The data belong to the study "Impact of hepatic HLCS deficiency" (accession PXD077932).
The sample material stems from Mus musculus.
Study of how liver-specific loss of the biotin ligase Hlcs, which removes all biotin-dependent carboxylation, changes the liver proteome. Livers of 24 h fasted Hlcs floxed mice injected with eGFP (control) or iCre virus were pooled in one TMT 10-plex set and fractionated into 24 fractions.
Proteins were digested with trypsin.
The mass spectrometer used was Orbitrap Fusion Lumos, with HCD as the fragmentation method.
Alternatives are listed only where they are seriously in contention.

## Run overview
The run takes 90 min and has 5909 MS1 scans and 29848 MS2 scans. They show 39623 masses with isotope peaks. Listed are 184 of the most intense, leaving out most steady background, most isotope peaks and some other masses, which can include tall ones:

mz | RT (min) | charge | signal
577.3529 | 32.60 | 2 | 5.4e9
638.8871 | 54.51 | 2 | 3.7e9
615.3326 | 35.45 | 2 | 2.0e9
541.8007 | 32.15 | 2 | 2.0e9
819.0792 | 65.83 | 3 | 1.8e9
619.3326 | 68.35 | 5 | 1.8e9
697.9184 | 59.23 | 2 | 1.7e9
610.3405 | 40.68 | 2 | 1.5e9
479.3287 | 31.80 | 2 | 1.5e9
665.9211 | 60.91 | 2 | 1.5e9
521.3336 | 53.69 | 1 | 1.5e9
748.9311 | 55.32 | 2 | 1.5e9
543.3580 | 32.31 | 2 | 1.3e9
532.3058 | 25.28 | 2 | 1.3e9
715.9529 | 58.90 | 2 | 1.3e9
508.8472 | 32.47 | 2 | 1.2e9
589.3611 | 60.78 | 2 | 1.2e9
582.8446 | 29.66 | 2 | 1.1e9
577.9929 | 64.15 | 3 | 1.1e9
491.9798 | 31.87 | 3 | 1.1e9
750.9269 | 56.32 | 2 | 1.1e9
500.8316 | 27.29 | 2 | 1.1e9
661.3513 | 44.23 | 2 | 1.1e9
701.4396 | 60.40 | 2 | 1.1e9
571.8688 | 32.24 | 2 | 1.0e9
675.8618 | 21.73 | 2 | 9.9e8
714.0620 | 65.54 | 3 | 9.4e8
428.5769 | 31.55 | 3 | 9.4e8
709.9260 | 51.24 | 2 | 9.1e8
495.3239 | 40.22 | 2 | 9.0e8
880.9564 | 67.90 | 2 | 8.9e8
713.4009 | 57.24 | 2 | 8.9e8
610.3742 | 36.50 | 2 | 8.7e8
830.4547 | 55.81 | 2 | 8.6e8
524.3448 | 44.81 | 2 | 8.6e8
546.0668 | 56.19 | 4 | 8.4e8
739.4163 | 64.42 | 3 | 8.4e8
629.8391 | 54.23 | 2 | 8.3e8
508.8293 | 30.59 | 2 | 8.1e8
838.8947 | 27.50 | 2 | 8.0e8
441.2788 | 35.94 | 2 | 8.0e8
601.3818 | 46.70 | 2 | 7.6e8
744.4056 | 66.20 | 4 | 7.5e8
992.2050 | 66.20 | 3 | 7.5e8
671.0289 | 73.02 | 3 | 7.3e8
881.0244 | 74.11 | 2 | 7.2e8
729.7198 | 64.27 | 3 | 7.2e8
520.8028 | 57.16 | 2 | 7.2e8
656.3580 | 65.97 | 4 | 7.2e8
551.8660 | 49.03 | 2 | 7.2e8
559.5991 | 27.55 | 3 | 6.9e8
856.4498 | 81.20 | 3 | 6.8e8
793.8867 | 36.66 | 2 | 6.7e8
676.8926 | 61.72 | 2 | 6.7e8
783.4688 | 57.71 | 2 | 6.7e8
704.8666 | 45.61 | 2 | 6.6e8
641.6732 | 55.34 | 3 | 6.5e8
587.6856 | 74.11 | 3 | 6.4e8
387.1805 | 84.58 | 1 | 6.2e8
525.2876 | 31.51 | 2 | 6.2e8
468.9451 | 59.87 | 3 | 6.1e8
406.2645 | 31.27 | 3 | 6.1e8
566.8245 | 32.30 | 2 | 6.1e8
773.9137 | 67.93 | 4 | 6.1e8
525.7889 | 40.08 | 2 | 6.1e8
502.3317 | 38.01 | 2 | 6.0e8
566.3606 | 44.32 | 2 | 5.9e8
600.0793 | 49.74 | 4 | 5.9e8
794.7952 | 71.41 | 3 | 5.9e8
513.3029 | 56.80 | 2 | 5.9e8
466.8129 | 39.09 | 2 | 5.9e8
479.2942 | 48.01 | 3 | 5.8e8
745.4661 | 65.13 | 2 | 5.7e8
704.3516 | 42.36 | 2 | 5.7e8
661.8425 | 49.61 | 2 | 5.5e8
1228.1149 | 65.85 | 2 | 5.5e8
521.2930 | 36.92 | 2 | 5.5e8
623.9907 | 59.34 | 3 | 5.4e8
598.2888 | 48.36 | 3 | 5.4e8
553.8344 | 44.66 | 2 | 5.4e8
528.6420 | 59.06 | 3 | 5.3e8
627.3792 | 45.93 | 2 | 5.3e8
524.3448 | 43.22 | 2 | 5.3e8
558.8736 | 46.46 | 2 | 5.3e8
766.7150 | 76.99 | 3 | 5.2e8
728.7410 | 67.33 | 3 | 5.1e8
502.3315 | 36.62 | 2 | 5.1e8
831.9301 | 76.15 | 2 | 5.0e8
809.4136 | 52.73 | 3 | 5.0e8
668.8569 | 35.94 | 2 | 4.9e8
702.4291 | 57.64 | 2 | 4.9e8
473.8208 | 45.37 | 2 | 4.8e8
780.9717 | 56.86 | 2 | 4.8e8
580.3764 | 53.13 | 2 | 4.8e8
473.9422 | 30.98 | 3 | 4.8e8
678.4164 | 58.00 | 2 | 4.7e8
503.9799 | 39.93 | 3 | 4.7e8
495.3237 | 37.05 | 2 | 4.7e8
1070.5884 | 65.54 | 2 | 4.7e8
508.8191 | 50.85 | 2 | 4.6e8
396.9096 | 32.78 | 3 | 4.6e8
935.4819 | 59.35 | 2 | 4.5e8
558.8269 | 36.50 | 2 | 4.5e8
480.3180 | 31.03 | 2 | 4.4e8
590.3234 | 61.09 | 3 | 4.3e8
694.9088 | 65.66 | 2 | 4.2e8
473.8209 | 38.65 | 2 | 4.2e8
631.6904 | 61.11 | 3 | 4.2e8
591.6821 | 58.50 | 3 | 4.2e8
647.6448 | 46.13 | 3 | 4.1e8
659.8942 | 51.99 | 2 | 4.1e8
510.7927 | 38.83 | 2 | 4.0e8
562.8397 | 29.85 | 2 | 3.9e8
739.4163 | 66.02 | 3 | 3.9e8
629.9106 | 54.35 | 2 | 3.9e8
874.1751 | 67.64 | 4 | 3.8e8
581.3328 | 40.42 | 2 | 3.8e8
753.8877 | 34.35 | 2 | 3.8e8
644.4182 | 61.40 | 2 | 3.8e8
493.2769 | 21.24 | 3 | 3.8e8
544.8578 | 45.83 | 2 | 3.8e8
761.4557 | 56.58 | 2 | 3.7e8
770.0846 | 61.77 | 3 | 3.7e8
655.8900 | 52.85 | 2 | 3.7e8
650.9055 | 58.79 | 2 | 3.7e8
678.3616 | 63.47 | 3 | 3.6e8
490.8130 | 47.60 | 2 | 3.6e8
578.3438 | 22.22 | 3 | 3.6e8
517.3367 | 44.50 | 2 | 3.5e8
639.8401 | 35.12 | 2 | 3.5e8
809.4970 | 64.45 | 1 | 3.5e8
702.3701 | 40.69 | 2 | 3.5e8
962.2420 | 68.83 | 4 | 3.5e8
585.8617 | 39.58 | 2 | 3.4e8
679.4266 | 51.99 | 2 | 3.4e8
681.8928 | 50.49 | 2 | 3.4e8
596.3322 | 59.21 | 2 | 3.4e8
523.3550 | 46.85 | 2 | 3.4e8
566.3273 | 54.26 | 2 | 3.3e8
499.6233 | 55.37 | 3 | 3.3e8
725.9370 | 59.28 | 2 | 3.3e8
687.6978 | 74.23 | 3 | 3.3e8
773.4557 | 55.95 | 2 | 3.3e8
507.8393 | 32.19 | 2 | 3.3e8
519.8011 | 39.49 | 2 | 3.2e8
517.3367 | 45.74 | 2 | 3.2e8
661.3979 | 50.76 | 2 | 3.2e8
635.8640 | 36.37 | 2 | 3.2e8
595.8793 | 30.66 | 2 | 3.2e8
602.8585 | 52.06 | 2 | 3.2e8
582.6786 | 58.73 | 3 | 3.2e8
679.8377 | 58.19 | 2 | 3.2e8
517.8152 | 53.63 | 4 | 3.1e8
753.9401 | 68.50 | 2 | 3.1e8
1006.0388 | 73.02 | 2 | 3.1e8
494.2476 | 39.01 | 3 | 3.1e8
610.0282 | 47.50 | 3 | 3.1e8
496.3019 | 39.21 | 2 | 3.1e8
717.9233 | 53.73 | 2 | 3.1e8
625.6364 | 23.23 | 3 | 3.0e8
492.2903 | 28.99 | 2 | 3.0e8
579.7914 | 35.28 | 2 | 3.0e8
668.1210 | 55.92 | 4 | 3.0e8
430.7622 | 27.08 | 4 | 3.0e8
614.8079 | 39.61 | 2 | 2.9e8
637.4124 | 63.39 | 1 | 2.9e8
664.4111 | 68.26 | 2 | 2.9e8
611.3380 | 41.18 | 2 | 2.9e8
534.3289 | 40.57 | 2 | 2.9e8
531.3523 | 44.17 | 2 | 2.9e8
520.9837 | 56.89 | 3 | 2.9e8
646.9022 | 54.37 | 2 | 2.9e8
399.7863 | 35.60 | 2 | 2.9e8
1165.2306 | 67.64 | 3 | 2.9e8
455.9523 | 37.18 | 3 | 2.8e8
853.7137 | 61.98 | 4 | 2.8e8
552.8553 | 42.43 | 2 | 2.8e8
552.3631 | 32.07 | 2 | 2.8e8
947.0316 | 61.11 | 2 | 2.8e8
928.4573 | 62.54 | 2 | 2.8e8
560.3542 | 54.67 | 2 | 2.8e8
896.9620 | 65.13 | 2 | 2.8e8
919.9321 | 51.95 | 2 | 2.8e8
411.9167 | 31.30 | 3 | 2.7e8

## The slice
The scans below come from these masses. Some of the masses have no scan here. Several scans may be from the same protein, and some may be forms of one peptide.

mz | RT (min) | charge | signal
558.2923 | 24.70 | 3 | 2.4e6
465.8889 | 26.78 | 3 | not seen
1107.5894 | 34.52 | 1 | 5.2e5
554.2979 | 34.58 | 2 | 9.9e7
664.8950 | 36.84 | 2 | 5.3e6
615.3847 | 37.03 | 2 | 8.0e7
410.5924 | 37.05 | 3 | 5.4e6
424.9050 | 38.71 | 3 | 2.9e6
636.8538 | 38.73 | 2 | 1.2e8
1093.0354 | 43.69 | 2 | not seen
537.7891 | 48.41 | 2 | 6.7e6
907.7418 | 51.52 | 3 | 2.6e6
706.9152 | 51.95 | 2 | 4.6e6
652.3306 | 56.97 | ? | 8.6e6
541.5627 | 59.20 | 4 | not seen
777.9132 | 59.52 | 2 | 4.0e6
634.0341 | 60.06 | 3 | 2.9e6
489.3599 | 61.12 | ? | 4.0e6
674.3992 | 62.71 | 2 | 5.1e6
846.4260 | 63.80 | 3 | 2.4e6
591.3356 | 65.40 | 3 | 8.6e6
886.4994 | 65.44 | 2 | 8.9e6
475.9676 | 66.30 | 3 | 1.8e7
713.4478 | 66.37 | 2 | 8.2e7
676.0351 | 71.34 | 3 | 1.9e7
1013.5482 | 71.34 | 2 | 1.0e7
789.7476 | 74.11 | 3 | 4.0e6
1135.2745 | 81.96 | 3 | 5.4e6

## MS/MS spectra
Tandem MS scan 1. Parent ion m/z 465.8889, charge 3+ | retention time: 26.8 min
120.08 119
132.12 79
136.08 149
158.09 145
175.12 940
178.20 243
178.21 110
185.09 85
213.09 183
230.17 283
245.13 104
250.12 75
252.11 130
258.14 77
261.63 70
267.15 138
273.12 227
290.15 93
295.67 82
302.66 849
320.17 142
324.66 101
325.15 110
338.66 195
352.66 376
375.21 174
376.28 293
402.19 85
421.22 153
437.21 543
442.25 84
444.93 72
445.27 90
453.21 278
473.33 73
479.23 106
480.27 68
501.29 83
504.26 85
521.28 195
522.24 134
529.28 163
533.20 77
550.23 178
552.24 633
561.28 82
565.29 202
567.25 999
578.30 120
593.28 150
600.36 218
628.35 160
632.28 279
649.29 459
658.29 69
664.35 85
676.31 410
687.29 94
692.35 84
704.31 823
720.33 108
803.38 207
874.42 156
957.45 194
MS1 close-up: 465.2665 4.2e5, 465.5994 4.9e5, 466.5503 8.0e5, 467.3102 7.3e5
Candidate: (+229.16)-EM(+31.99)AVHNYDR
Confidence in the match: 0.90
From: Microsomal triglyceride transfer protein large subunit (Mttp, O08601)
Interpreted peaks:
567.25,y4
175.12,y1
704.31,y5
352.66,y5²⁺
230.17,cleaved tag
453.21,y3
273.12,y2-NH3
803.38,y6
565.29,a3
550.23,y4-NH3
874.42,y7
593.28,b3
136.08,imm Y
158.09,y1-NH3
522.24,b2
687.29,y5-NH3
290.15,y2
402.19,y6²⁺
664.35,a4
692.35,b4

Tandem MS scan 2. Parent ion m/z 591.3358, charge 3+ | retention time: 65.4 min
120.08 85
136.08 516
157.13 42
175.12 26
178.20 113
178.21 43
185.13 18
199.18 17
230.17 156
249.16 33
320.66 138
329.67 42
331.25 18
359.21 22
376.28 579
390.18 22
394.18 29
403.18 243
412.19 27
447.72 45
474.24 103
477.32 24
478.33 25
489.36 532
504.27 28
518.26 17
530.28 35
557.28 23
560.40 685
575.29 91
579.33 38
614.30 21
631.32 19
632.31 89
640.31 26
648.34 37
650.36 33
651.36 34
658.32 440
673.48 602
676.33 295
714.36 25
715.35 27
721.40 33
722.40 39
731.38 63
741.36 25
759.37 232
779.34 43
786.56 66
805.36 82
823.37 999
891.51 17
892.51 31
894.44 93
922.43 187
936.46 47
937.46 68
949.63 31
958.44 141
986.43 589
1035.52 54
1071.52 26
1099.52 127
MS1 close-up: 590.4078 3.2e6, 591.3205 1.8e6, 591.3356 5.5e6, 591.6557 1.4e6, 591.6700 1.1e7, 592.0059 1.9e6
Candidate: (+229.16)-EDTTM(+15.99)YLLALK(+229.16)
Confidence in the match: 0.99
From: Microsomal triglyceride transfer protein large subunit (Mttp, O08601)
Interpreted peaks:
823.37,b5
560.40,y3
673.48,y4
986.43,b6
376.28,y1
489.36,y2
136.08,imm Y
658.32,b4-H2O
676.33,b4
759.37,b5-CH4SO
922.43,b6-CH4SO
230.17,cleaved tag
958.44,a6
1099.52,b7
474.24,b2
575.29,b3
805.36,b5-H2O
786.56,y5
1035.52,b7-CH4SO
157.13,LA-CO internal
648.34,a4
949.63,y6
1071.52,a7
557.28,b3-H2O
359.21,b1
185.13,LA internal
Likely also present: (+229.16)-ANDTTFGLAAGVFTR/3 at m/z 590.65, with y1 175.12, b3 530.28, y5 579.33, b4 631.32, y6 650.36, y7 721.40, y9 891.51, b7 936.46

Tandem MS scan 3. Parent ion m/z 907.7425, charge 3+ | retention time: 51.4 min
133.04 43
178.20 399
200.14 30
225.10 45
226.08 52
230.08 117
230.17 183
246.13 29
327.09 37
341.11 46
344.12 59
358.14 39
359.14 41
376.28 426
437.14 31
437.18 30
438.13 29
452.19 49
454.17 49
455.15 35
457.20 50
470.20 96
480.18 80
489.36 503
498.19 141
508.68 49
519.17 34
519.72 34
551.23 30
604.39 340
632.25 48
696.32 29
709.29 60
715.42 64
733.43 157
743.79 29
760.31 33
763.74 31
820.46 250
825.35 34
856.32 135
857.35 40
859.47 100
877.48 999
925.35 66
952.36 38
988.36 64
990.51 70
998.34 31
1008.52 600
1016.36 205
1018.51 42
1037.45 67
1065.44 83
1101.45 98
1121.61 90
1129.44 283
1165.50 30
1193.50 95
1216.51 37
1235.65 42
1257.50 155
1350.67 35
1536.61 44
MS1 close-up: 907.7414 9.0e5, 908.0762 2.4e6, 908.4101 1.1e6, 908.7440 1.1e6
Candidate: DGTSHPNM(+15.99)C(+57.02)LQNDNLMGSEDLK(+229.16)
Confidence in the match: 0.99
From: Pyrethroid hydrolase Ces2e (Ces2e, Q8BK48)
Interpreted peaks:
877.48,y6
1008.52,y7
489.36,y2
376.28,y1
604.39,y3
1129.44,b10
820.46,y5
1016.36,b9
230.17,cleaved tag
733.43,y4
1257.50,b11
498.19,b5
856.32,b8
230.08,ND internal
859.47,y6-H2O
1101.45,a10
470.20,a5
1193.50,b11-CH4SO
1121.61,y8
1065.44,b10-CH4SO
480.18,b5-H2O
990.51,y7-H2O
715.42,y4-H2O
988.36,a9
709.29,b7
344.12,NDN internal
457.20,NDNL internal
508.68,b9²⁺
632.25,PNM(+15.99)C(+57.02)L internal
225.10,SH internal
1536.61,b14-CH4SO
133.04,imm C(cam)
1235.65,y9
359.14,PNM(+15.99) internal
857.35,b15²⁺
358.14,QND internal
952.36,b9-CH4SO
1350.67,y10
519.17,PNM(+15.99)C(+57.02) internal
760.31,PNM(+15.99)C(+57.02)LQ internal
998.34,b9-H2O
743.79,b13²⁺

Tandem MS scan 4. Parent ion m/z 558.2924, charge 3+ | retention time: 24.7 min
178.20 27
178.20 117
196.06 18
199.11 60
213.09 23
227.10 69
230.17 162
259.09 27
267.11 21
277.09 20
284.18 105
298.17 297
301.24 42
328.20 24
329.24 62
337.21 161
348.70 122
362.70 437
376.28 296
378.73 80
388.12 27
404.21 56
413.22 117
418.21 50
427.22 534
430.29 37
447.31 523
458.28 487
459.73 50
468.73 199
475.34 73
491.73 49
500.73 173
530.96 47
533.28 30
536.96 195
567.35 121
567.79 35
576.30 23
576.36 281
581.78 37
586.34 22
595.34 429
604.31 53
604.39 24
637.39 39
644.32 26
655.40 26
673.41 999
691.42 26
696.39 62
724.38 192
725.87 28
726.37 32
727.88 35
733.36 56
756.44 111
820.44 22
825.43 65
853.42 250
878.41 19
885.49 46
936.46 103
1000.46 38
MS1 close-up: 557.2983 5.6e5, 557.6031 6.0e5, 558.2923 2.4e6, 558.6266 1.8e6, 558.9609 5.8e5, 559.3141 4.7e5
Candidate: (+229.16)-VEHEEM(+15.99)PEAK(+229.16)
Confidence in the match: 0.99
From: Protein Njmu-R1 (Q9CYI0)
Interpreted peaks:
673.41,y4
427.22,b5²⁺
447.31,y2
458.28,b2
362.70,b4²⁺
595.34,b3
298.17,b3²⁺
376.28,y1
576.36,y3
853.42,b5
536.96,precursor-CH4SO³⁺
724.38,b4
500.73,b6²⁺
230.17,cleaved tag
337.21,y4²⁺
567.35,a3
756.44,y5-CH4SO
936.46,b6-CH4SO
227.10,PE internal
825.43,a5
329.24,b1
696.39,a4
199.11,PE-CO internal
418.21,b5-H2O²⁺
491.73,b6-H2O²⁺
885.49,y6-CH4SO
301.24,a1
1000.46,b6
430.29,a2
259.09,EE internal
655.40,y4-H2O
328.20,y4-H2O²⁺
820.44,y5
267.11,EH internal
277.09,EM(+15.99) internal

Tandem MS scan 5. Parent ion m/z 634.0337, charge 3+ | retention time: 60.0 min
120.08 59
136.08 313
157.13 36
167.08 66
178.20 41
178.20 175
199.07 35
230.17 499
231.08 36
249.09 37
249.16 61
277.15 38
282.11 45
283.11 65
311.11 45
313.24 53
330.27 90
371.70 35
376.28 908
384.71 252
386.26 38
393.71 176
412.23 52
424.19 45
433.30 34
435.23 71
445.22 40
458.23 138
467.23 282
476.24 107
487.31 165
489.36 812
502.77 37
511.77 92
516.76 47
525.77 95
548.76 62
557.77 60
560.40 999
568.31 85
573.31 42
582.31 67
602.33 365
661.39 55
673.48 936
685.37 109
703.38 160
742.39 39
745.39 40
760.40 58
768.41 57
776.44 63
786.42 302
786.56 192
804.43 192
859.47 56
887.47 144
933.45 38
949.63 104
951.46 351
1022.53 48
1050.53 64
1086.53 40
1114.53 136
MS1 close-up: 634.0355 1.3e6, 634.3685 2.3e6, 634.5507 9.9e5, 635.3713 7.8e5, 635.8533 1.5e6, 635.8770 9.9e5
Against scan 2, the neutral mass is about 128.09 Da heavier. Shared peaks include that scan's y1, y2, y3, y4, y5 and y6. Moved by the same mass: scan 2's b1 to 487.31 (b2 here), b2 to 602.33 (b3 here), b3 to 703.38 (b4 here), b4 to 804.43 (b5 here), b5 to 951.46 (b6 here).
Candidate: K(+229.16)EDTTM(+15.99)YLLALK(+229.16)
Confidence in the match: 0.99
From: Microsomal triglyceride transfer protein large subunit (Mttp, O08601)
Interpreted peaks:
560.40,y3
673.48,y4
376.28,y1
489.36,y2
230.17,cleaved tag
602.33,b3
951.46,b6
136.08,imm Y
786.42,b5-H2O
467.23,b6-H2O²⁺
786.56,y5
804.43,b5
393.71,b5-H2O²⁺
487.31,b2
703.38,b4
887.47,b6-CH4SO
1114.53,b7
685.37,b4-H2O
476.24,b6²⁺
949.63,y6
330.27,a1
283.11,M(+15.99)Y-CO internal
1050.53,b7-CH4SO
776.44,a5
548.76,b7-H2O²⁺
249.16,YL-CO internal
557.77,b7²⁺
311.11,M(+15.99)Y internal
424.19,M(+15.99)YL internal
1086.53,a7
277.15,YL internal
933.45,b6-H2O
249.09,TM(+15.99) internal
231.08,TM(+15.99)-H2O internal

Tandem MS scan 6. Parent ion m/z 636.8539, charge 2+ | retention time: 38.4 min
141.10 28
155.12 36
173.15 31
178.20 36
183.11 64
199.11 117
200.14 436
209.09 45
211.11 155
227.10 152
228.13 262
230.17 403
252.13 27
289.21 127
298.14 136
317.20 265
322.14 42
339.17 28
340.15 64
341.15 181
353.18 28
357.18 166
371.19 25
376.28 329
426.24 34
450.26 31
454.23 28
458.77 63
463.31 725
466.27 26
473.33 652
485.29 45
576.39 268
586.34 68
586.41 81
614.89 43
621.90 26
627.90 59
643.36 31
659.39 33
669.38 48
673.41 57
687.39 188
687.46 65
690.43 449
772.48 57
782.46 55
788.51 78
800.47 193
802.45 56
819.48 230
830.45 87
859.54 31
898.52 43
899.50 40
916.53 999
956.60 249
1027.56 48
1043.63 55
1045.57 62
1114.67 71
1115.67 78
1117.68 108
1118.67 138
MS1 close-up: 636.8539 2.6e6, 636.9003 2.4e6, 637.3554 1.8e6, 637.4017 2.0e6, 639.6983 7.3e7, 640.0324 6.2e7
Candidate: NLEPENLSK(+229.16)
Confidence in the match: 0.99
From: Microsomal triglyceride transfer protein large subunit (Mttp, O08601)
Interpreted peaks:
916.53,y6
463.31,y2
690.43,y4
200.14,a2
230.17,cleaved tag
376.28,y1
576.39,y3
228.13,b2
819.48,y5
341.15,PEN internal
357.18,b3
211.11,b2-NH3
227.10,EP internal
199.11,EP-CO internal
340.15,b3-NH3
458.77,y6²⁺
1045.57,y7
673.41,y4-NH3
802.45,y5-NH3
1027.56,y7-H2O
209.09,EP-H2O internal
898.52,y6-H2O
899.50,y6-NH3
426.24,a4
450.26,y6-NH3²⁺
339.17,b3-H2O
454.23,b4

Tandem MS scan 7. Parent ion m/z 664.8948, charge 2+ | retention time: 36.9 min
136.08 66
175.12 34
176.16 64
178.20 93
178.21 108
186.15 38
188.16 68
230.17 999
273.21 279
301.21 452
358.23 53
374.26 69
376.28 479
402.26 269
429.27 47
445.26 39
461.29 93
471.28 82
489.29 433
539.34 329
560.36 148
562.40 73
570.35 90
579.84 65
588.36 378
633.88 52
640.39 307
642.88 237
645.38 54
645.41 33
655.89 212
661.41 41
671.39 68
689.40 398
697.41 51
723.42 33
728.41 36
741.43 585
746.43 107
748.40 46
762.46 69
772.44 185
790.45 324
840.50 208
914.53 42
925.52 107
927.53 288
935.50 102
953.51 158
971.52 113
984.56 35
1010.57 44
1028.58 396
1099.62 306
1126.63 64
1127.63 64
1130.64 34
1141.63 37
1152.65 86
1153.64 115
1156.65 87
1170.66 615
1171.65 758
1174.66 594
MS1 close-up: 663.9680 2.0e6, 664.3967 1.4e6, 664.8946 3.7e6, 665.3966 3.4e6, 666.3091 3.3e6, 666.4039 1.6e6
Candidate: (+229.16)-ATSVTTYK(+229.16)
Confidence in the match: 0.99
From: Microsomal triglyceride transfer protein large subunit (Mttp, O08601)
Interpreted peaks:
230.17,cleaved tag
741.43,y4
376.28,y1
301.21,b1
489.29,b3
689.40,b5
1028.58,y7
588.36,b4
539.34,y2
790.45,b6
640.39,y3
927.53,y6
273.21,a1
402.26,b2
655.89,precursor-H2O²⁺
840.50,y5
772.44,b6-H2O
953.51,b7
560.36,a4
925.52,a7
935.50,b7-H2O
461.29,a3
570.35,b4-H2O
471.28,b3-H2O
762.46,a6
374.26,a2
671.39,b5-H2O
136.08,imm Y
1010.57,y7-H2O
661.41,a5
723.42,y4-H2O

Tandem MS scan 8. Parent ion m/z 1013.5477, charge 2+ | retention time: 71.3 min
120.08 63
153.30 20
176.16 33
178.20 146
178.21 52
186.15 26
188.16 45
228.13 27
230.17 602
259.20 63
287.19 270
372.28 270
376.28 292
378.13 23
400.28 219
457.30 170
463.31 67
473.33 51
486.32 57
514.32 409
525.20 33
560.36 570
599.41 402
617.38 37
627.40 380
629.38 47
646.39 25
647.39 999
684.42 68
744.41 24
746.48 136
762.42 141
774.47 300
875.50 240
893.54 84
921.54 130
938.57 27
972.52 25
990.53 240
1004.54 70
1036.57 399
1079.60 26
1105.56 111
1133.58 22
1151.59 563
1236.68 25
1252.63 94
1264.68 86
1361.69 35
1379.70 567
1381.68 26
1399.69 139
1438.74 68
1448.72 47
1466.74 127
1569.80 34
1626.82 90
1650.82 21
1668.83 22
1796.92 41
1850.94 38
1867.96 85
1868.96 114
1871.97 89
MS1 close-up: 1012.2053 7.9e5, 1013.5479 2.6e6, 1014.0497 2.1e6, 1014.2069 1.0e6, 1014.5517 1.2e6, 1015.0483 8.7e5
Candidate: (+229.16)-GIGGIFFDDLDSPSK(+229.16)
Confidence in the match: 0.99
From: Oxygen-dependent coproporphyrinogen-III oxidase, mitochondrial (Cpox, P36552)
Interpreted peaks:
647.39,y4
230.17,cleaved tag
560.36,y3
1379.70,b11
1151.59,b9
514.32,b4
599.41,a5
1036.57,b8
627.40,b5
774.47,b6
376.28,y1
372.28,a2
287.19,b1
990.53,y7
875.50,y6
400.28,b2
457.30,b3
762.42,y5
1399.69,y10
746.48,a6
921.54,b7
1466.74,b12
1105.56,y8
1252.63,y9
1626.82,y13
1264.68,b10
893.54,a7
1004.54,precursor-H2O²⁺
1438.74,a12
463.31,y2
259.20,a1
120.08,imm F
486.32,a4
1448.72,b12-H2O
629.38,y4-H2O
1361.69,b11-H2O
1569.80,y12
525.20,FFDD internal
228.13,IGG internal
1381.68,y10-H2O
1236.68,a10
972.52,y7-H2O
744.41,y5-H2O
378.13,FDD internal
1133.58,b9-H2O
1650.82,b14

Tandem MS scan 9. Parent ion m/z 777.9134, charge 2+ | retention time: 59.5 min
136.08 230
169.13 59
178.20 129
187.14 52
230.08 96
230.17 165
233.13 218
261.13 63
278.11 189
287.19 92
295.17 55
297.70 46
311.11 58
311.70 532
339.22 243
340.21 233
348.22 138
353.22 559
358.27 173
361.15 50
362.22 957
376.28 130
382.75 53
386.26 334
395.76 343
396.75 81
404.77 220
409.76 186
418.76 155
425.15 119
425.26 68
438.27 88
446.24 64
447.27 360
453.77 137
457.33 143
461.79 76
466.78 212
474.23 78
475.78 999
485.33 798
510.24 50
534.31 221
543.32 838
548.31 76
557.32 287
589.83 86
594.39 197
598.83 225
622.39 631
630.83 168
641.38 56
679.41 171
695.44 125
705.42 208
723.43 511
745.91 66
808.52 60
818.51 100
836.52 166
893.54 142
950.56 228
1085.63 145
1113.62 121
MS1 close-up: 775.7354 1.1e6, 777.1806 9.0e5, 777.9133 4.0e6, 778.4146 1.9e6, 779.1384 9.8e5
Candidate: (+229.16)-GVVHTIGGYM(+15.99)LY
Confidence in the match: 0.99
From: Acetyl-coenzyme A synthetase, cytoplasmic (Acss2, Q9QXG4)
Interpreted peaks:
475.78,b8²⁺
485.33,b3
622.39,b4
723.43,b5
447.27,b7²⁺
386.26,b2
557.32,b9²⁺
136.08,imm Y
950.56,b8
233.13,M(+15.99)L-CO internal
466.78,b8-H2O²⁺
705.42,b5-H2O
594.39,a4
278.11,GGY internal
409.76,b6-H2O²⁺
358.27,a2
630.83,b10²⁺
836.52,b6
230.17,cleaved tag
418.76,b6²⁺
1085.63,a9
457.33,a3
893.54,b7
695.44,a5
1113.62,b9
425.15,GGYM(+15.99) internal
818.51,b6-H2O
287.19,b1
438.27,b7-H2O²⁺
548.31,b9-H2O²⁺
745.91,precursor-CH4SO²⁺
261.13,M(+15.99)L internal
808.52,a6
311.11,YM(+15.99) internal
295.17,y2

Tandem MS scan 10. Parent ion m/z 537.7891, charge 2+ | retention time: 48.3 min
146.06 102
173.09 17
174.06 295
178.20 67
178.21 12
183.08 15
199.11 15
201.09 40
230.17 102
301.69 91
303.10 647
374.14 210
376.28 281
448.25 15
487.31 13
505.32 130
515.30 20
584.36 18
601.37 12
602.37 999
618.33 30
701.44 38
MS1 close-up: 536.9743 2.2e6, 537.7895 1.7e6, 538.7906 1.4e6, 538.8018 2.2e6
Candidate: (+42.01)-MEAVPEK(+229.16)
Confidence in the match: 0.99
From: Large ribosomal subunit protein uL30 (Rpl7, P14148)
Interpreted peaks:
602.37,y3
303.10,b2
174.06,b1
376.28,y1
374.14,b3
505.32,y2
146.06,a1
230.17,cleaved tag
201.09,EA internal
701.44,y4
584.36,y3-H2O
173.09,EA-CO internal
183.08,EA-H2O internal
487.31,y2-H2O

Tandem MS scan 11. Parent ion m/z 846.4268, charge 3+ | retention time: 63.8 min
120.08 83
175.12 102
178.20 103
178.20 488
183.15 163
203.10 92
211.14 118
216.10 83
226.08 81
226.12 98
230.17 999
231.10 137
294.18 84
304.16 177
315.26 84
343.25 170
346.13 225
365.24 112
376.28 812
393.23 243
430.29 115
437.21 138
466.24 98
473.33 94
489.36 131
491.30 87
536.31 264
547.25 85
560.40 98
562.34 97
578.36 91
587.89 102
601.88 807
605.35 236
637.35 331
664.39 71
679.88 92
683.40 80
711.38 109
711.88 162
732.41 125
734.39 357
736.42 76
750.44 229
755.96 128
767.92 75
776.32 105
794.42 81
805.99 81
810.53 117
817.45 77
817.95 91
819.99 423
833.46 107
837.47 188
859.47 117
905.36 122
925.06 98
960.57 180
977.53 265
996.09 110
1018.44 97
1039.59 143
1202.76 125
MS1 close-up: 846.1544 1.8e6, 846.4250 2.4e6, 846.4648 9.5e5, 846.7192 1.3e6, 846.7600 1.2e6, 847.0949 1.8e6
Candidate: TEDMISQLHTNLLGSM(+15.99)LTC(+57.02)K(+229.16)
Confidence in the match: 0.50
Other candidates: TEDM(+15.99)ISQLHTNLLGSMLTC(+57.02)K(+229.16) (prob. 0.25); anything else (prob. 0.25)
From: 3-oxoacyl-[acyl-carrier-protein] reductase (Cbr4, Q91VT4), if the peptide is right
Interpreted peaks (best match):
230.17,cleaved tag
376.28,y1
637.35,y3
977.53,y7-CH4SO
536.31,y2
750.44,y4
346.13,b3
231.10,b2
203.10,a2

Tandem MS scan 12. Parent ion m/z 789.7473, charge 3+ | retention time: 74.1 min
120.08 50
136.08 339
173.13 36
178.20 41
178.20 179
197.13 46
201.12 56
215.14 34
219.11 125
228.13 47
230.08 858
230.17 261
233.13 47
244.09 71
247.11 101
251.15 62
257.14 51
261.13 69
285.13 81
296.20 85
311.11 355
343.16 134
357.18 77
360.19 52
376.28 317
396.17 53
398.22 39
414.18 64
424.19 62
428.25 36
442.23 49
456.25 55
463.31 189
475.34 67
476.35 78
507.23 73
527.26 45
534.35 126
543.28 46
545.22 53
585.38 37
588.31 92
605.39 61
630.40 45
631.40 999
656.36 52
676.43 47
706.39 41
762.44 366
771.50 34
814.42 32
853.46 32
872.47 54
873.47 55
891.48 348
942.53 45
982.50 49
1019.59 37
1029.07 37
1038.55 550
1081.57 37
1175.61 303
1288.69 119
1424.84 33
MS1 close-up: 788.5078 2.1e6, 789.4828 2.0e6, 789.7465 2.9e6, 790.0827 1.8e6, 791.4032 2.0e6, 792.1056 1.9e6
Candidate: YM(+15.99)LTVVQDILHFEMPASK(+229.16)
Confidence in the match: 0.99
From: Microsomal triglyceride transfer protein large subunit (Mttp, O08601)
Interpreted peaks:
631.40,y4
1038.55,y7
762.44,y5
311.11,b2
891.48,y6
136.08,imm Y
376.28,y1
1175.61,y8
230.17,cleaved tag
463.31,y2
343.16,VQD internal
534.35,y3
1288.69,y9
247.11,b2-CH4SO
588.31,y8²⁺
285.13,HF internal
357.18,QDI internal
507.23,b4-H2O
244.09,QD internal
261.13,M(+15.99)L internal
414.18,HFE internal
424.19,b3
251.15,LH internal
201.12,TV internal
873.47,y6-H2O
456.25,VQDI internal
872.47,y13²⁺
396.17,HFE-H2O internal
545.22,HFEM internal
360.19,b3-CH4SO
257.14,HF-CO internal
120.08,imm F
442.23,VVQD internal
228.13,VQ internal
233.13,M(+15.99)L-CO internal
197.13,LT-H2O internal
527.26,LHFE internal
398.22,LHF internal
1029.07,y16²⁺
428.25,TVVQ internal
173.13,TV-CO internal
215.14,LT internal
814.42,y12-NH3²⁺

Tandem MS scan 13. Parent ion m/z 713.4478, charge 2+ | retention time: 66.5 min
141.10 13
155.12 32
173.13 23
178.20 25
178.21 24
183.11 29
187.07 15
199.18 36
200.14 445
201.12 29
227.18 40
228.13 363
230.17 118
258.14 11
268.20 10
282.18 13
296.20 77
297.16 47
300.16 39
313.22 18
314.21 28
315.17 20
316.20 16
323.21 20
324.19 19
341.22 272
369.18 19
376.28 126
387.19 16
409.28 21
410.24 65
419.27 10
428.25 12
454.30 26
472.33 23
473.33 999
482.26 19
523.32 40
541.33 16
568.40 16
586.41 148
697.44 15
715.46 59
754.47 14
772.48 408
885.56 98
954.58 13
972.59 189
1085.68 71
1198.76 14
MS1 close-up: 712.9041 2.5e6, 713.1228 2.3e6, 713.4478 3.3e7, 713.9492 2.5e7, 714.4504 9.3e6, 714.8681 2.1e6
Candidate: NILLSIGELPK(+229.16)
Confidence in the match: 0.99
From: Microsomal triglyceride transfer protein large subunit (Mttp, O08601)
Interpreted peaks:
473.33,y2
200.14,a2
772.48,y5
228.13,b2
341.22,b3
972.59,y7
586.41,y3
376.28,y1
230.17,cleaved tag
885.56,y6
296.20,LLS-H2O internal
1085.68,y8
715.46,y4
523.32,b5-H2O
227.18,IL internal
300.16,IGE internal
199.18,IL-CO internal
183.11,LS-H2O internal
201.12,LS internal
314.21,LLS internal
454.30,b4
173.13,LS-CO internal
323.21,b3-H2O
324.19,b3-NH3
313.22,a3
541.33,b5
387.19,SIGE internal
568.40,y3-H2O
187.07,GE internal
697.44,y4-H2O
1198.76,y9
754.47,y5-H2O
954.58,y7-H2O
258.14,SIG internal

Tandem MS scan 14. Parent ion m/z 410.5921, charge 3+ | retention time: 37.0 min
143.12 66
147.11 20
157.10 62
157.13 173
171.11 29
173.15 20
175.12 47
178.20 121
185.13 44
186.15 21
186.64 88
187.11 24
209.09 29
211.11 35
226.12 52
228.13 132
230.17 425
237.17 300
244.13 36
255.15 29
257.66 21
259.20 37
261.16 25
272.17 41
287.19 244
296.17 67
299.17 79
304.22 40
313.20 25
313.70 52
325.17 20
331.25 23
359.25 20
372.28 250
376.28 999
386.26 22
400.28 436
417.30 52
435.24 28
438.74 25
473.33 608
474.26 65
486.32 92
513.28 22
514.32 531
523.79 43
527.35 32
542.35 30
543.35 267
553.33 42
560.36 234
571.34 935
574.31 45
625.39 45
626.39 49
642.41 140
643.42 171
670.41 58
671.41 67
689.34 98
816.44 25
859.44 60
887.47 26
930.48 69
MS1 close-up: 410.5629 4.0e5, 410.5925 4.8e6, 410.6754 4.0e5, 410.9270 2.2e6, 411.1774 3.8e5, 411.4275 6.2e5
Candidate: (+229.16)-GINGVSPK(+229.16)
Confidence in the match: 0.99
From: Large ribosomal subunit protein uL30 (Rpl7, P14148)
Interpreted peaks:
376.28,y1
571.34,b4
473.33,y2
514.32,b3
400.28,b2
230.17,cleaved tag
237.17,y2²⁺
543.35,a4
372.28,a2
287.19,b1
560.36,y3
642.41,a5
228.13,IN internal
486.32,a3
157.10,GV internal
670.41,b5
226.12,GVS-H2O internal
553.33,b4-H2O
272.17,y3-NH3²⁺
259.20,a1
244.13,GVS internal
542.35,y3-H2O
187.11,VS internal
359.25,y1-NH3

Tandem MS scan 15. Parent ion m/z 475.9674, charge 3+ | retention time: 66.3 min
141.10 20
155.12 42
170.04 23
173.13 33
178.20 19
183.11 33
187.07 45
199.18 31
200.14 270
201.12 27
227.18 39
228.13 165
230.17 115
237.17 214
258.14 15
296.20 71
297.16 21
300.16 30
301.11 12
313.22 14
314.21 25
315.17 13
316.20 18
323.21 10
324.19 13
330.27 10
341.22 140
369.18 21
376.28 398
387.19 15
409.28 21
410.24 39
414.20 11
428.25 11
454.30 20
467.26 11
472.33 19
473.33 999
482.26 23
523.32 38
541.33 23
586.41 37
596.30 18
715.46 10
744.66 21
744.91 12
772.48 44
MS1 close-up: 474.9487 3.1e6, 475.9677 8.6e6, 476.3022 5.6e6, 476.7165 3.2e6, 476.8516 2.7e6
The same neutral mass as scan 13, at another charge and at about the same time. The peaks in common include scan 13's b3, b4, b5, y1, y2, y3, y4 and y5.
Candidate: NILLSIGELPK(+229.16)
Confidence in the match: 0.99
From: Microsomal triglyceride transfer protein large subunit (Mttp, O08601)
Interpreted peaks:
473.33,y2
376.28,y1
200.14,a2
237.17,y2²⁺
228.13,b2
341.22,b3
230.17,cleaved tag
296.20,LLS-H2O internal
187.07,GE internal
772.48,y5
227.18,IL internal
523.32,b5-H2O
586.41,y3
183.11,LS-H2O internal
173.13,LS-CO internal
199.18,IL-CO internal
300.16,IGE internal
201.12,LS internal
314.21,LLS internal
541.33,b5
454.30,b4
258.14,SIG internal
387.19,SIGE internal
313.22,a3
324.19,b3-NH3
715.46,y4
323.21,b3-H2O

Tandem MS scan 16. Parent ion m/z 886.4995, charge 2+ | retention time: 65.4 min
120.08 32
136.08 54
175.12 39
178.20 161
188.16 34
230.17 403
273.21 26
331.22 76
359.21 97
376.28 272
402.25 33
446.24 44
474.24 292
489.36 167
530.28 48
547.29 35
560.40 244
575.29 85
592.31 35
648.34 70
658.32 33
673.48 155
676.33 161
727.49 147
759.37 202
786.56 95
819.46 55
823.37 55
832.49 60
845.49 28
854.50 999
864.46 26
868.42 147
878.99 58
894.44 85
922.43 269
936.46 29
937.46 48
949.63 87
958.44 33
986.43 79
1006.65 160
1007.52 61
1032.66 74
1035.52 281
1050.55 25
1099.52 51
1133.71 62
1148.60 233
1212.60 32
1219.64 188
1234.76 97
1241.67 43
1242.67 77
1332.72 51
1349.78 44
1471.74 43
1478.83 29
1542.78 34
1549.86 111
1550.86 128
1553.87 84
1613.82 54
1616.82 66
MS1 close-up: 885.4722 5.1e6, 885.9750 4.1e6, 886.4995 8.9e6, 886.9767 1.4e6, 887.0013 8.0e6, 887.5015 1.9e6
The same neutral mass as scan 2, in a different charge state and at about the same time. The peaks in common include scan 2's b6, b7, y1, y2, y3, y4, y5 and y6.
Candidate: (+229.16)-EDTTM(+15.99)YLLALK(+229.16)
Confidence in the match: 0.99
From: Microsomal triglyceride transfer protein large subunit (Mttp, O08601)
Interpreted peaks:
854.50,precursor-CH4SO²⁺
230.17,cleaved tag
474.24,b2
1035.52,b7-CH4SO
376.28,y1
922.43,b6-CH4SO
560.40,y3
1148.60,b8-CH4SO
759.37,b5-CH4SO
1219.64,b9-CH4SO
489.36,y2
676.33,b4
673.48,y4
1234.76,y9-CH4SO
359.21,b1
786.56,y5
949.63,y6
575.29,b3
986.43,b6
331.22,a1
1032.66,y7-CH4SO
648.34,a4
1133.71,y8-CH4SO
823.37,b5
136.08,imm Y
1332.72,b10-CH4SO
1099.52,b7
446.24,a2
1349.78,y10-CH4SO
547.29,a3
958.44,a6
658.32,b4-H2O
1212.60,b8

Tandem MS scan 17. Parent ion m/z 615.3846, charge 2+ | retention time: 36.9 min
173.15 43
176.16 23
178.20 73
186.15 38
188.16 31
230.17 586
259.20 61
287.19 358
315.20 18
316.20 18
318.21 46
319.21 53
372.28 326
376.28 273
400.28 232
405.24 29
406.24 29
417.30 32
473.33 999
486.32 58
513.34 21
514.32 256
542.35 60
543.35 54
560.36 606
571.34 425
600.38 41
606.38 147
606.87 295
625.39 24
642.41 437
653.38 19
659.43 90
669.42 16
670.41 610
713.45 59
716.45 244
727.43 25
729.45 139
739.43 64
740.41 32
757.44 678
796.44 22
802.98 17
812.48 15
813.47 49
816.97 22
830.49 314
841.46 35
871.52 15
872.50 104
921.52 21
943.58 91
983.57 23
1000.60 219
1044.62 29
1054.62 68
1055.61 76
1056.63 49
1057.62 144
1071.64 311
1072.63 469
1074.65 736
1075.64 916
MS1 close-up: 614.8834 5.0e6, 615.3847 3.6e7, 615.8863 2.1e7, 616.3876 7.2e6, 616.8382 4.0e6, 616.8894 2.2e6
Same neutral mass as scan 14, in a different charge state and at about the same time. Shared peaks include that scan's b1, b2, b3, b4, b5, y1, y2 and y3.
Candidate: (+229.16)-GINGVSPK(+229.16)
Confidence in the match: 0.99
From: Large ribosomal subunit protein uL30 (Rpl7, P14148)
Interpreted peaks:
473.33,y2
757.44,b6
670.41,b5
560.36,y3
230.17,cleaved tag
642.41,a5
571.34,b4
287.19,b1
372.28,a2
830.49,y6
606.87,precursor-NH3²⁺
376.28,y1
514.32,b3
716.45,y5
400.28,b2
606.38,precursor-H2O²⁺
729.45,a6
943.58,y7
659.43,y4
739.43,b6-H2O
259.20,a1
542.35,y3-H2O
486.32,a3
543.35,a4
813.47,y6-NH3
740.41,b6-NH3
653.38,b5-NH3
812.48,y6-H2O

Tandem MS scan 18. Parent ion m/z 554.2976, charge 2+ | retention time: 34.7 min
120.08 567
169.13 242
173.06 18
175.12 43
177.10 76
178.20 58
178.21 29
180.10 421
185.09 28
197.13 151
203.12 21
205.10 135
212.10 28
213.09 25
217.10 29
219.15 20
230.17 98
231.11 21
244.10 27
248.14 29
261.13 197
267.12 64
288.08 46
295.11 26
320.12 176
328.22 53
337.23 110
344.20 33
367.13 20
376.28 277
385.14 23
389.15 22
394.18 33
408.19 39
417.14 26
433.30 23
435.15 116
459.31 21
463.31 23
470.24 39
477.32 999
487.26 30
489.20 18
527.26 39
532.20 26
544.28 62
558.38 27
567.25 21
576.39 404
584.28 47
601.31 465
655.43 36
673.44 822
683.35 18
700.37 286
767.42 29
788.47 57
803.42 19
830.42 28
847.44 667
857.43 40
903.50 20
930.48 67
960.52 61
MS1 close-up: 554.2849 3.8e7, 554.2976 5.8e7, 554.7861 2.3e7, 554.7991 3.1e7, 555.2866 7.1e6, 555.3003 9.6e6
Candidate: FGDDPVTK(+229.16)
Confidence in the match: 0.99
From: Acetyl-coenzyme A synthetase, cytoplasmic (Acss2, Q9QXG4)
Interpreted peaks:
477.32,y2
673.44,y4
120.08,imm F
576.39,y3
376.28,y1
169.13,PV-CO internal
320.12,b3
197.13,PV internal
205.10,b2
435.15,b4
337.23,y4²⁺
230.17,cleaved tag
177.10,a2
960.52,y7
788.47,y5
328.22,y4-H2O²⁺
288.08,GDD internal
655.43,y4-H2O
185.09,DP-CO internal
558.38,y3-H2O
417.14,b4-H2O
532.20,b5
213.09,DP internal
385.14,GDDP internal
459.31,y2-H2O
903.50,y6
173.06,GD internal

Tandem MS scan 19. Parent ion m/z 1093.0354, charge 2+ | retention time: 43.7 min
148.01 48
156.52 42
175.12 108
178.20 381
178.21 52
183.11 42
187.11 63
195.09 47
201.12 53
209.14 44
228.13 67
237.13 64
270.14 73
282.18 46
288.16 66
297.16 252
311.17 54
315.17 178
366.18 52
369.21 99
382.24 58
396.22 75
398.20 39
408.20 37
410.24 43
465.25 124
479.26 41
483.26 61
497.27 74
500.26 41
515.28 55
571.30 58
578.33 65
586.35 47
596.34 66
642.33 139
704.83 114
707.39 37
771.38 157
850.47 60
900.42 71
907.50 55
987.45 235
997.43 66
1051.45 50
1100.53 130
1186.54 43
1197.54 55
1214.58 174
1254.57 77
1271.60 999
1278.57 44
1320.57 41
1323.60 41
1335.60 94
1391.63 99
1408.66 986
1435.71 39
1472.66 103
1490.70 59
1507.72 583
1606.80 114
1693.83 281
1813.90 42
Candidate: AGVSISVVHGNLSEEAANQM(+15.99)R
Confidence in the match: 0.90
From: Oxygen-dependent coproporphyrinogen-III oxidase, mitochondrial (Cpox, P36552)
Interpreted peaks:
1271.60,y12-CH4SO
1408.66,y13-CH4SO
1507.72,y14-CH4SO
1693.83,y16-CH4SO
297.16,b4-H2O
987.45,y9-CH4SO
315.17,b4
1214.58,y11-CH4SO
771.38,y7-CH4SO
642.33,y6-CH4SO
1100.53,y10-CH4SO
1606.80,y15-CH4SO
175.12,y1
1472.66,y13
1335.60,y12
497.27,b6-H2O
900.42,y8-CH4SO
228.13,b3
596.34,b7-H2O
850.47,b9
571.30,y5-CH4SO
907.50,b10
515.28,b6
1051.45,y9
1278.57,y11
410.24,b5-H2O
500.26,y4-CH4SO

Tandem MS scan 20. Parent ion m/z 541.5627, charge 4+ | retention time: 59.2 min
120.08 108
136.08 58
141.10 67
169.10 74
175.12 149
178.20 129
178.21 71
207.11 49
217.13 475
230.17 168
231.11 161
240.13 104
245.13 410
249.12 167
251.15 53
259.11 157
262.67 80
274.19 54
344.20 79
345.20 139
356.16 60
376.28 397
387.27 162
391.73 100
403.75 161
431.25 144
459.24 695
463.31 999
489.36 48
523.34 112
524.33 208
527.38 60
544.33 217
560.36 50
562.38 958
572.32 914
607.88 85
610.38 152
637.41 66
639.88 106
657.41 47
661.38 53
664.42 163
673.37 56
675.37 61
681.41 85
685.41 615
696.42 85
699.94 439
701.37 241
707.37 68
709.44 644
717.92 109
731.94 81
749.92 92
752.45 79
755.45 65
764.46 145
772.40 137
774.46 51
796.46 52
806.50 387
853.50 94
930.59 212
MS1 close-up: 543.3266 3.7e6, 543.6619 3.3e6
Candidate: (+229.16)-DNLEALQRPM(+15.99)LLHLVR
Confidence in the match: 0.99
From: Microsomal triglyceride transfer protein large subunit (Mttp, O08601)
Interpreted peaks:
572.32,b3
459.24,b2
699.94,y12-CH4SO²⁺
701.37,b4
544.33,a3
930.59,y8-CH4SO
524.33,y4
230.17,cleaved tag
664.42,y11-CH4SO²⁺
387.27,y3
175.12,y1
764.46,y13-CH4SO²⁺
431.25,a2
345.20,b1
772.40,b5
639.88,y10²⁺
696.42,y11²⁺
607.88,y10-CH4SO²⁺
731.94,y12²⁺
262.67,y4²⁺
707.37,b10²⁺
637.41,y5
673.37,a4
274.19,y2
796.46,y13²⁺

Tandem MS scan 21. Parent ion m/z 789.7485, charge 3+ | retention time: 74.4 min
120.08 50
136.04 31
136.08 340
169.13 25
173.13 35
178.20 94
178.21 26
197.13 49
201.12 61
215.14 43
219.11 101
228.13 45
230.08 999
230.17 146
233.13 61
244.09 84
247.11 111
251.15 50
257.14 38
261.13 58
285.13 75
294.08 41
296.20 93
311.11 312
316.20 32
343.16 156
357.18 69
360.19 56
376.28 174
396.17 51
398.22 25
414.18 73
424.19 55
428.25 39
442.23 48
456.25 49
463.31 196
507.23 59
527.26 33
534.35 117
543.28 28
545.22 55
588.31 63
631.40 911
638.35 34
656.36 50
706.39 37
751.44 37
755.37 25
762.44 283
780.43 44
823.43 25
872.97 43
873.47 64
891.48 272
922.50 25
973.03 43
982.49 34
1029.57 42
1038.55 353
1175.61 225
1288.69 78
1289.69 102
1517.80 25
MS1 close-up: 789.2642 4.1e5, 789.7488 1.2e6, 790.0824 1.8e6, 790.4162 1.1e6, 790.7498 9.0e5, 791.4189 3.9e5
The same precursor as scan 12 and at about the same time. Recurring here: scan 12's y3, y4, y5, y6, y7, y8, y8²⁺ and y9.
Candidate: YM(+15.99)LTVVQDILHFEMPASK(+229.16)
Confidence in the match: 0.99
From: Microsomal triglyceride transfer protein large subunit (Mttp, O08601)
Interpreted peaks:
631.40,y4
1038.55,y7
136.08,imm Y
311.11,b2
762.44,y5
891.48,y6
1175.61,y8
463.31,y2
376.28,y1
343.16,VQD internal
230.17,cleaved tag
534.35,y3
247.11,b2-CH4SO
1289.69,y9 M+1
244.09,QD internal
1288.69,y9
285.13,HF internal
414.18,HFE internal
357.18,QDI internal
873.47,y6-H2O
588.31,y8²⁺
233.13,M(+15.99)L-CO internal
201.12,TV internal
507.23,b4-H2O
261.13,M(+15.99)L internal
360.19,b3-CH4SO
545.22,HFEM internal
424.19,b3
396.17,HFE-H2O internal
251.15,LH internal
120.08,imm F
456.25,VQDI internal
197.13,LT-H2O internal
442.23,VVQD internal
228.13,VQ internal
215.14,LT internal
428.25,TVVQ internal
257.14,HF-CO internal
173.13,TV-CO internal
527.26,LHFE internal
316.20,y4²⁺
398.22,LHF internal

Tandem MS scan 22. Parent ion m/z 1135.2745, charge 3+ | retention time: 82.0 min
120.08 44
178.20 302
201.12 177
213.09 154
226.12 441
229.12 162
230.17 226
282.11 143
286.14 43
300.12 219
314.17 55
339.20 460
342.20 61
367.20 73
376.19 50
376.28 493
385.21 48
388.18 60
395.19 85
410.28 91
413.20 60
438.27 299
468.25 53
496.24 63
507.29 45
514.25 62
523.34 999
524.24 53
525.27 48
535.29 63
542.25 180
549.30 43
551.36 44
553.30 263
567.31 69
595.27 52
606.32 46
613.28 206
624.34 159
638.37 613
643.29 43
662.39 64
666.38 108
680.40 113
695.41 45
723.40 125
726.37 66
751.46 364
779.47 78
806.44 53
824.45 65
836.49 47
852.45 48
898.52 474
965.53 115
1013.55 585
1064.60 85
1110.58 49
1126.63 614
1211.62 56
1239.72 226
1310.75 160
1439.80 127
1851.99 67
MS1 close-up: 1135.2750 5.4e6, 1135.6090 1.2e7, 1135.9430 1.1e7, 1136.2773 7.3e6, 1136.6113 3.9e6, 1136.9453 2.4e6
Candidate: EVLPQLVDAVTSAQTPDSLEAILDFLDFK(+229.16)
Confidence in the match: 0.99
From: Microsomal triglyceride transfer protein large subunit (Mttp, O08601)
Interpreted peaks:
523.34,y2
1126.63,y7
638.37,y3
1013.55,y6
376.28,y1
898.52,y5
339.20,LPQ internal
226.12,PQ internal
751.46,y4
438.27,VLPQ internal
553.30,PQLVD internal
230.17,cleaved tag
1239.72,y8
300.12,PDS internal
613.28,PDSLEA internal
542.25,PDSLE internal
201.12,a2
229.12,b2
1310.75,y9
624.34,PQLVDA internal
213.09,PD internal
282.11,PDS-H2O internal
1439.80,y10
965.53,b9
680.40,b6
1064.60,b10
779.47,b7
567.31,b5
1851.99,y14
662.39,b6-H2O
342.20,b3
413.20,PDSL internal
388.18,TSAQ internal
1211.62,y20-NH3²⁺
314.17,LEA internal
376.19,LDF internal
385.21,VDAV internal
120.08,imm F
286.14,VDA internal
549.30,b5-H2O

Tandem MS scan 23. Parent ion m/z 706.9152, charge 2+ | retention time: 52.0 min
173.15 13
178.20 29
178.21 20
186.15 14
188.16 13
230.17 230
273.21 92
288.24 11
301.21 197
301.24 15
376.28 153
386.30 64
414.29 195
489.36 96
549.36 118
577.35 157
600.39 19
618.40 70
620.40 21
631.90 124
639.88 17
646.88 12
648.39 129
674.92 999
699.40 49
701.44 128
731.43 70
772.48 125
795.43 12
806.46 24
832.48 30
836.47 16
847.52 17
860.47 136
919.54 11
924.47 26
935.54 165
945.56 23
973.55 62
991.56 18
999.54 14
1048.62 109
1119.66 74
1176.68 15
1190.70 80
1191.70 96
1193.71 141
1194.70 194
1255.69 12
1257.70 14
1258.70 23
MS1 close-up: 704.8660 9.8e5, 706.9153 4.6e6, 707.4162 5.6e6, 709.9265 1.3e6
Candidate: (+229.16)-ALYAM(+15.99)EIK(+229.16)
Confidence in the match: 0.99
From: Palmdelphin (Palmd, Q9JHU2)
Interpreted peaks:
674.92,precursor-CH4SO²⁺
230.17,cleaved tag
301.21,b1
414.29,b2
935.54,y6-CH4SO
577.35,b3
376.28,y1
860.47,b6-CH4SO
648.39,b4
701.44,y4-CH4SO
772.48,y5-CH4SO
549.36,a3
1048.62,y7-CH4SO
489.36,y2
273.21,a1
731.43,b5-CH4SO
618.40,y3
386.30,a2
973.55,b7-CH4SO
924.47,b6
620.40,a4
600.39,y3-H2O
836.47,y5
999.54,y6
795.43,b5

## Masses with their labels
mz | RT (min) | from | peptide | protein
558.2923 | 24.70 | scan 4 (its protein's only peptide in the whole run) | (+229.16)-VEHEEM(+15.99)PEAK(+229.16) | Protein Njmu-R1 (Q9CYI0) (rests on one peptide)
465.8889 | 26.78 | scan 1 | (+229.16)-EM(+31.99)AVHNYDR | Mttp
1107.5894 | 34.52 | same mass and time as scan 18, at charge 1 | FGDDPVTK(+229.16) | Acss2
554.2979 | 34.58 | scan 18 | FGDDPVTK(+229.16) | Acss2
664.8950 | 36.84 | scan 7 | (+229.16)-ATSVTTYK(+229.16) | Mttp
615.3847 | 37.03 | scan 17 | (+229.16)-GINGVSPK(+229.16) | Rpl7
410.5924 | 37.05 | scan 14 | (+229.16)-GINGVSPK(+229.16) | Rpl7
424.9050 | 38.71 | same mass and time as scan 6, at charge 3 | NLEPENLSK(+229.16) | Mttp
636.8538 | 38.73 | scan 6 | NLEPENLSK(+229.16) | Mttp
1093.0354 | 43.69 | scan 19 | AGVSISVVHGNLSEEAANQM(+15.99)R | Cpox
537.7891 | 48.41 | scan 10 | (+42.01)-MEAVPEK(+229.16) | Rpl7
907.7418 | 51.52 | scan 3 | DGTSHPNM(+15.99)C(+57.02)LQNDNLMGSEDLK(+229.16) | Ces2e
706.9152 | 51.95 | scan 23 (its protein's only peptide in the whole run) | (+229.16)-ALYAM(+15.99)EIK(+229.16) | Palmd (rests on one peptide)
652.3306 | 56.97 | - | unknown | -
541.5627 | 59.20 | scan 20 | (+229.16)-DNLEALQRPM(+15.99)LLHLVR | Mttp
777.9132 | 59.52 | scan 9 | (+229.16)-GVVHTIGGYM(+15.99)LY | Acss2
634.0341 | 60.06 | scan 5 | K(+229.16)EDTTM(+15.99)YLLALK(+229.16) | Mttp
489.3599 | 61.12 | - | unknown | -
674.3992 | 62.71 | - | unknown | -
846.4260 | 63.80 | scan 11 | TEDMISQLHTNLLGSM(+15.99)LTC(+57.02)K(+229.16) (uncertain) | Cbr4, if the peptide is right
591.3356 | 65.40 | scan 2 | (+229.16)-EDTTM(+15.99)YLLALK(+229.16) | Mttp
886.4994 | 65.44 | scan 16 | (+229.16)-EDTTM(+15.99)YLLALK(+229.16) | Mttp
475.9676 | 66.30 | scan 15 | NILLSIGELPK(+229.16) | Mttp
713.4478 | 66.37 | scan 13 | NILLSIGELPK(+229.16) | Mttp
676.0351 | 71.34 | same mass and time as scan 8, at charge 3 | (+229.16)-GIGGIFFDDLDSPSK(+229.16) | Cpox
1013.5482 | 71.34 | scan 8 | (+229.16)-GIGGIFFDDLDSPSK(+229.16) | Cpox
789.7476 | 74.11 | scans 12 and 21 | YM(+15.99)LTVVQDILHFEMPASK(+229.16) | Mttp
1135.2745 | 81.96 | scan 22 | EVLPQLVDAVTSAQTPDSLEAILDFLDFK(+229.16) | Mttp

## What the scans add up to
- Scans 1, 2, 5, 6, 7, 12, 13, 15, 16, 20, 21 and 22: 9 peptides of Microsomal triglyceride transfer protein large subunit (Mttp, O08601). These scans cover residues 114-129, 214-221, 314-322, 354-382, 467-478, 558-568, 573-590 and 598-606 of its 894 residues.
- Scans 8 and 19: 2 peptides of Oxygen-dependent coproporphyrinogen-III oxidase, mitochondrial (Cpox, P36552). These scans cover residues 192-212 and 322-336 of its 443 residues.
- Scans 9 and 18: 2 peptides of Acetyl-coenzyme A synthetase, cytoplasmic (Acss2, Q9QXG4). These scans cover residues 325-336 and 419-426 of its 701 residues.
- Scans 10, 14 and 17: 2 peptides of Large ribosomal subunit protein uL30 (Rpl7, P14148). These scans cover residues 1-7 and 119-126 of its 270 residues.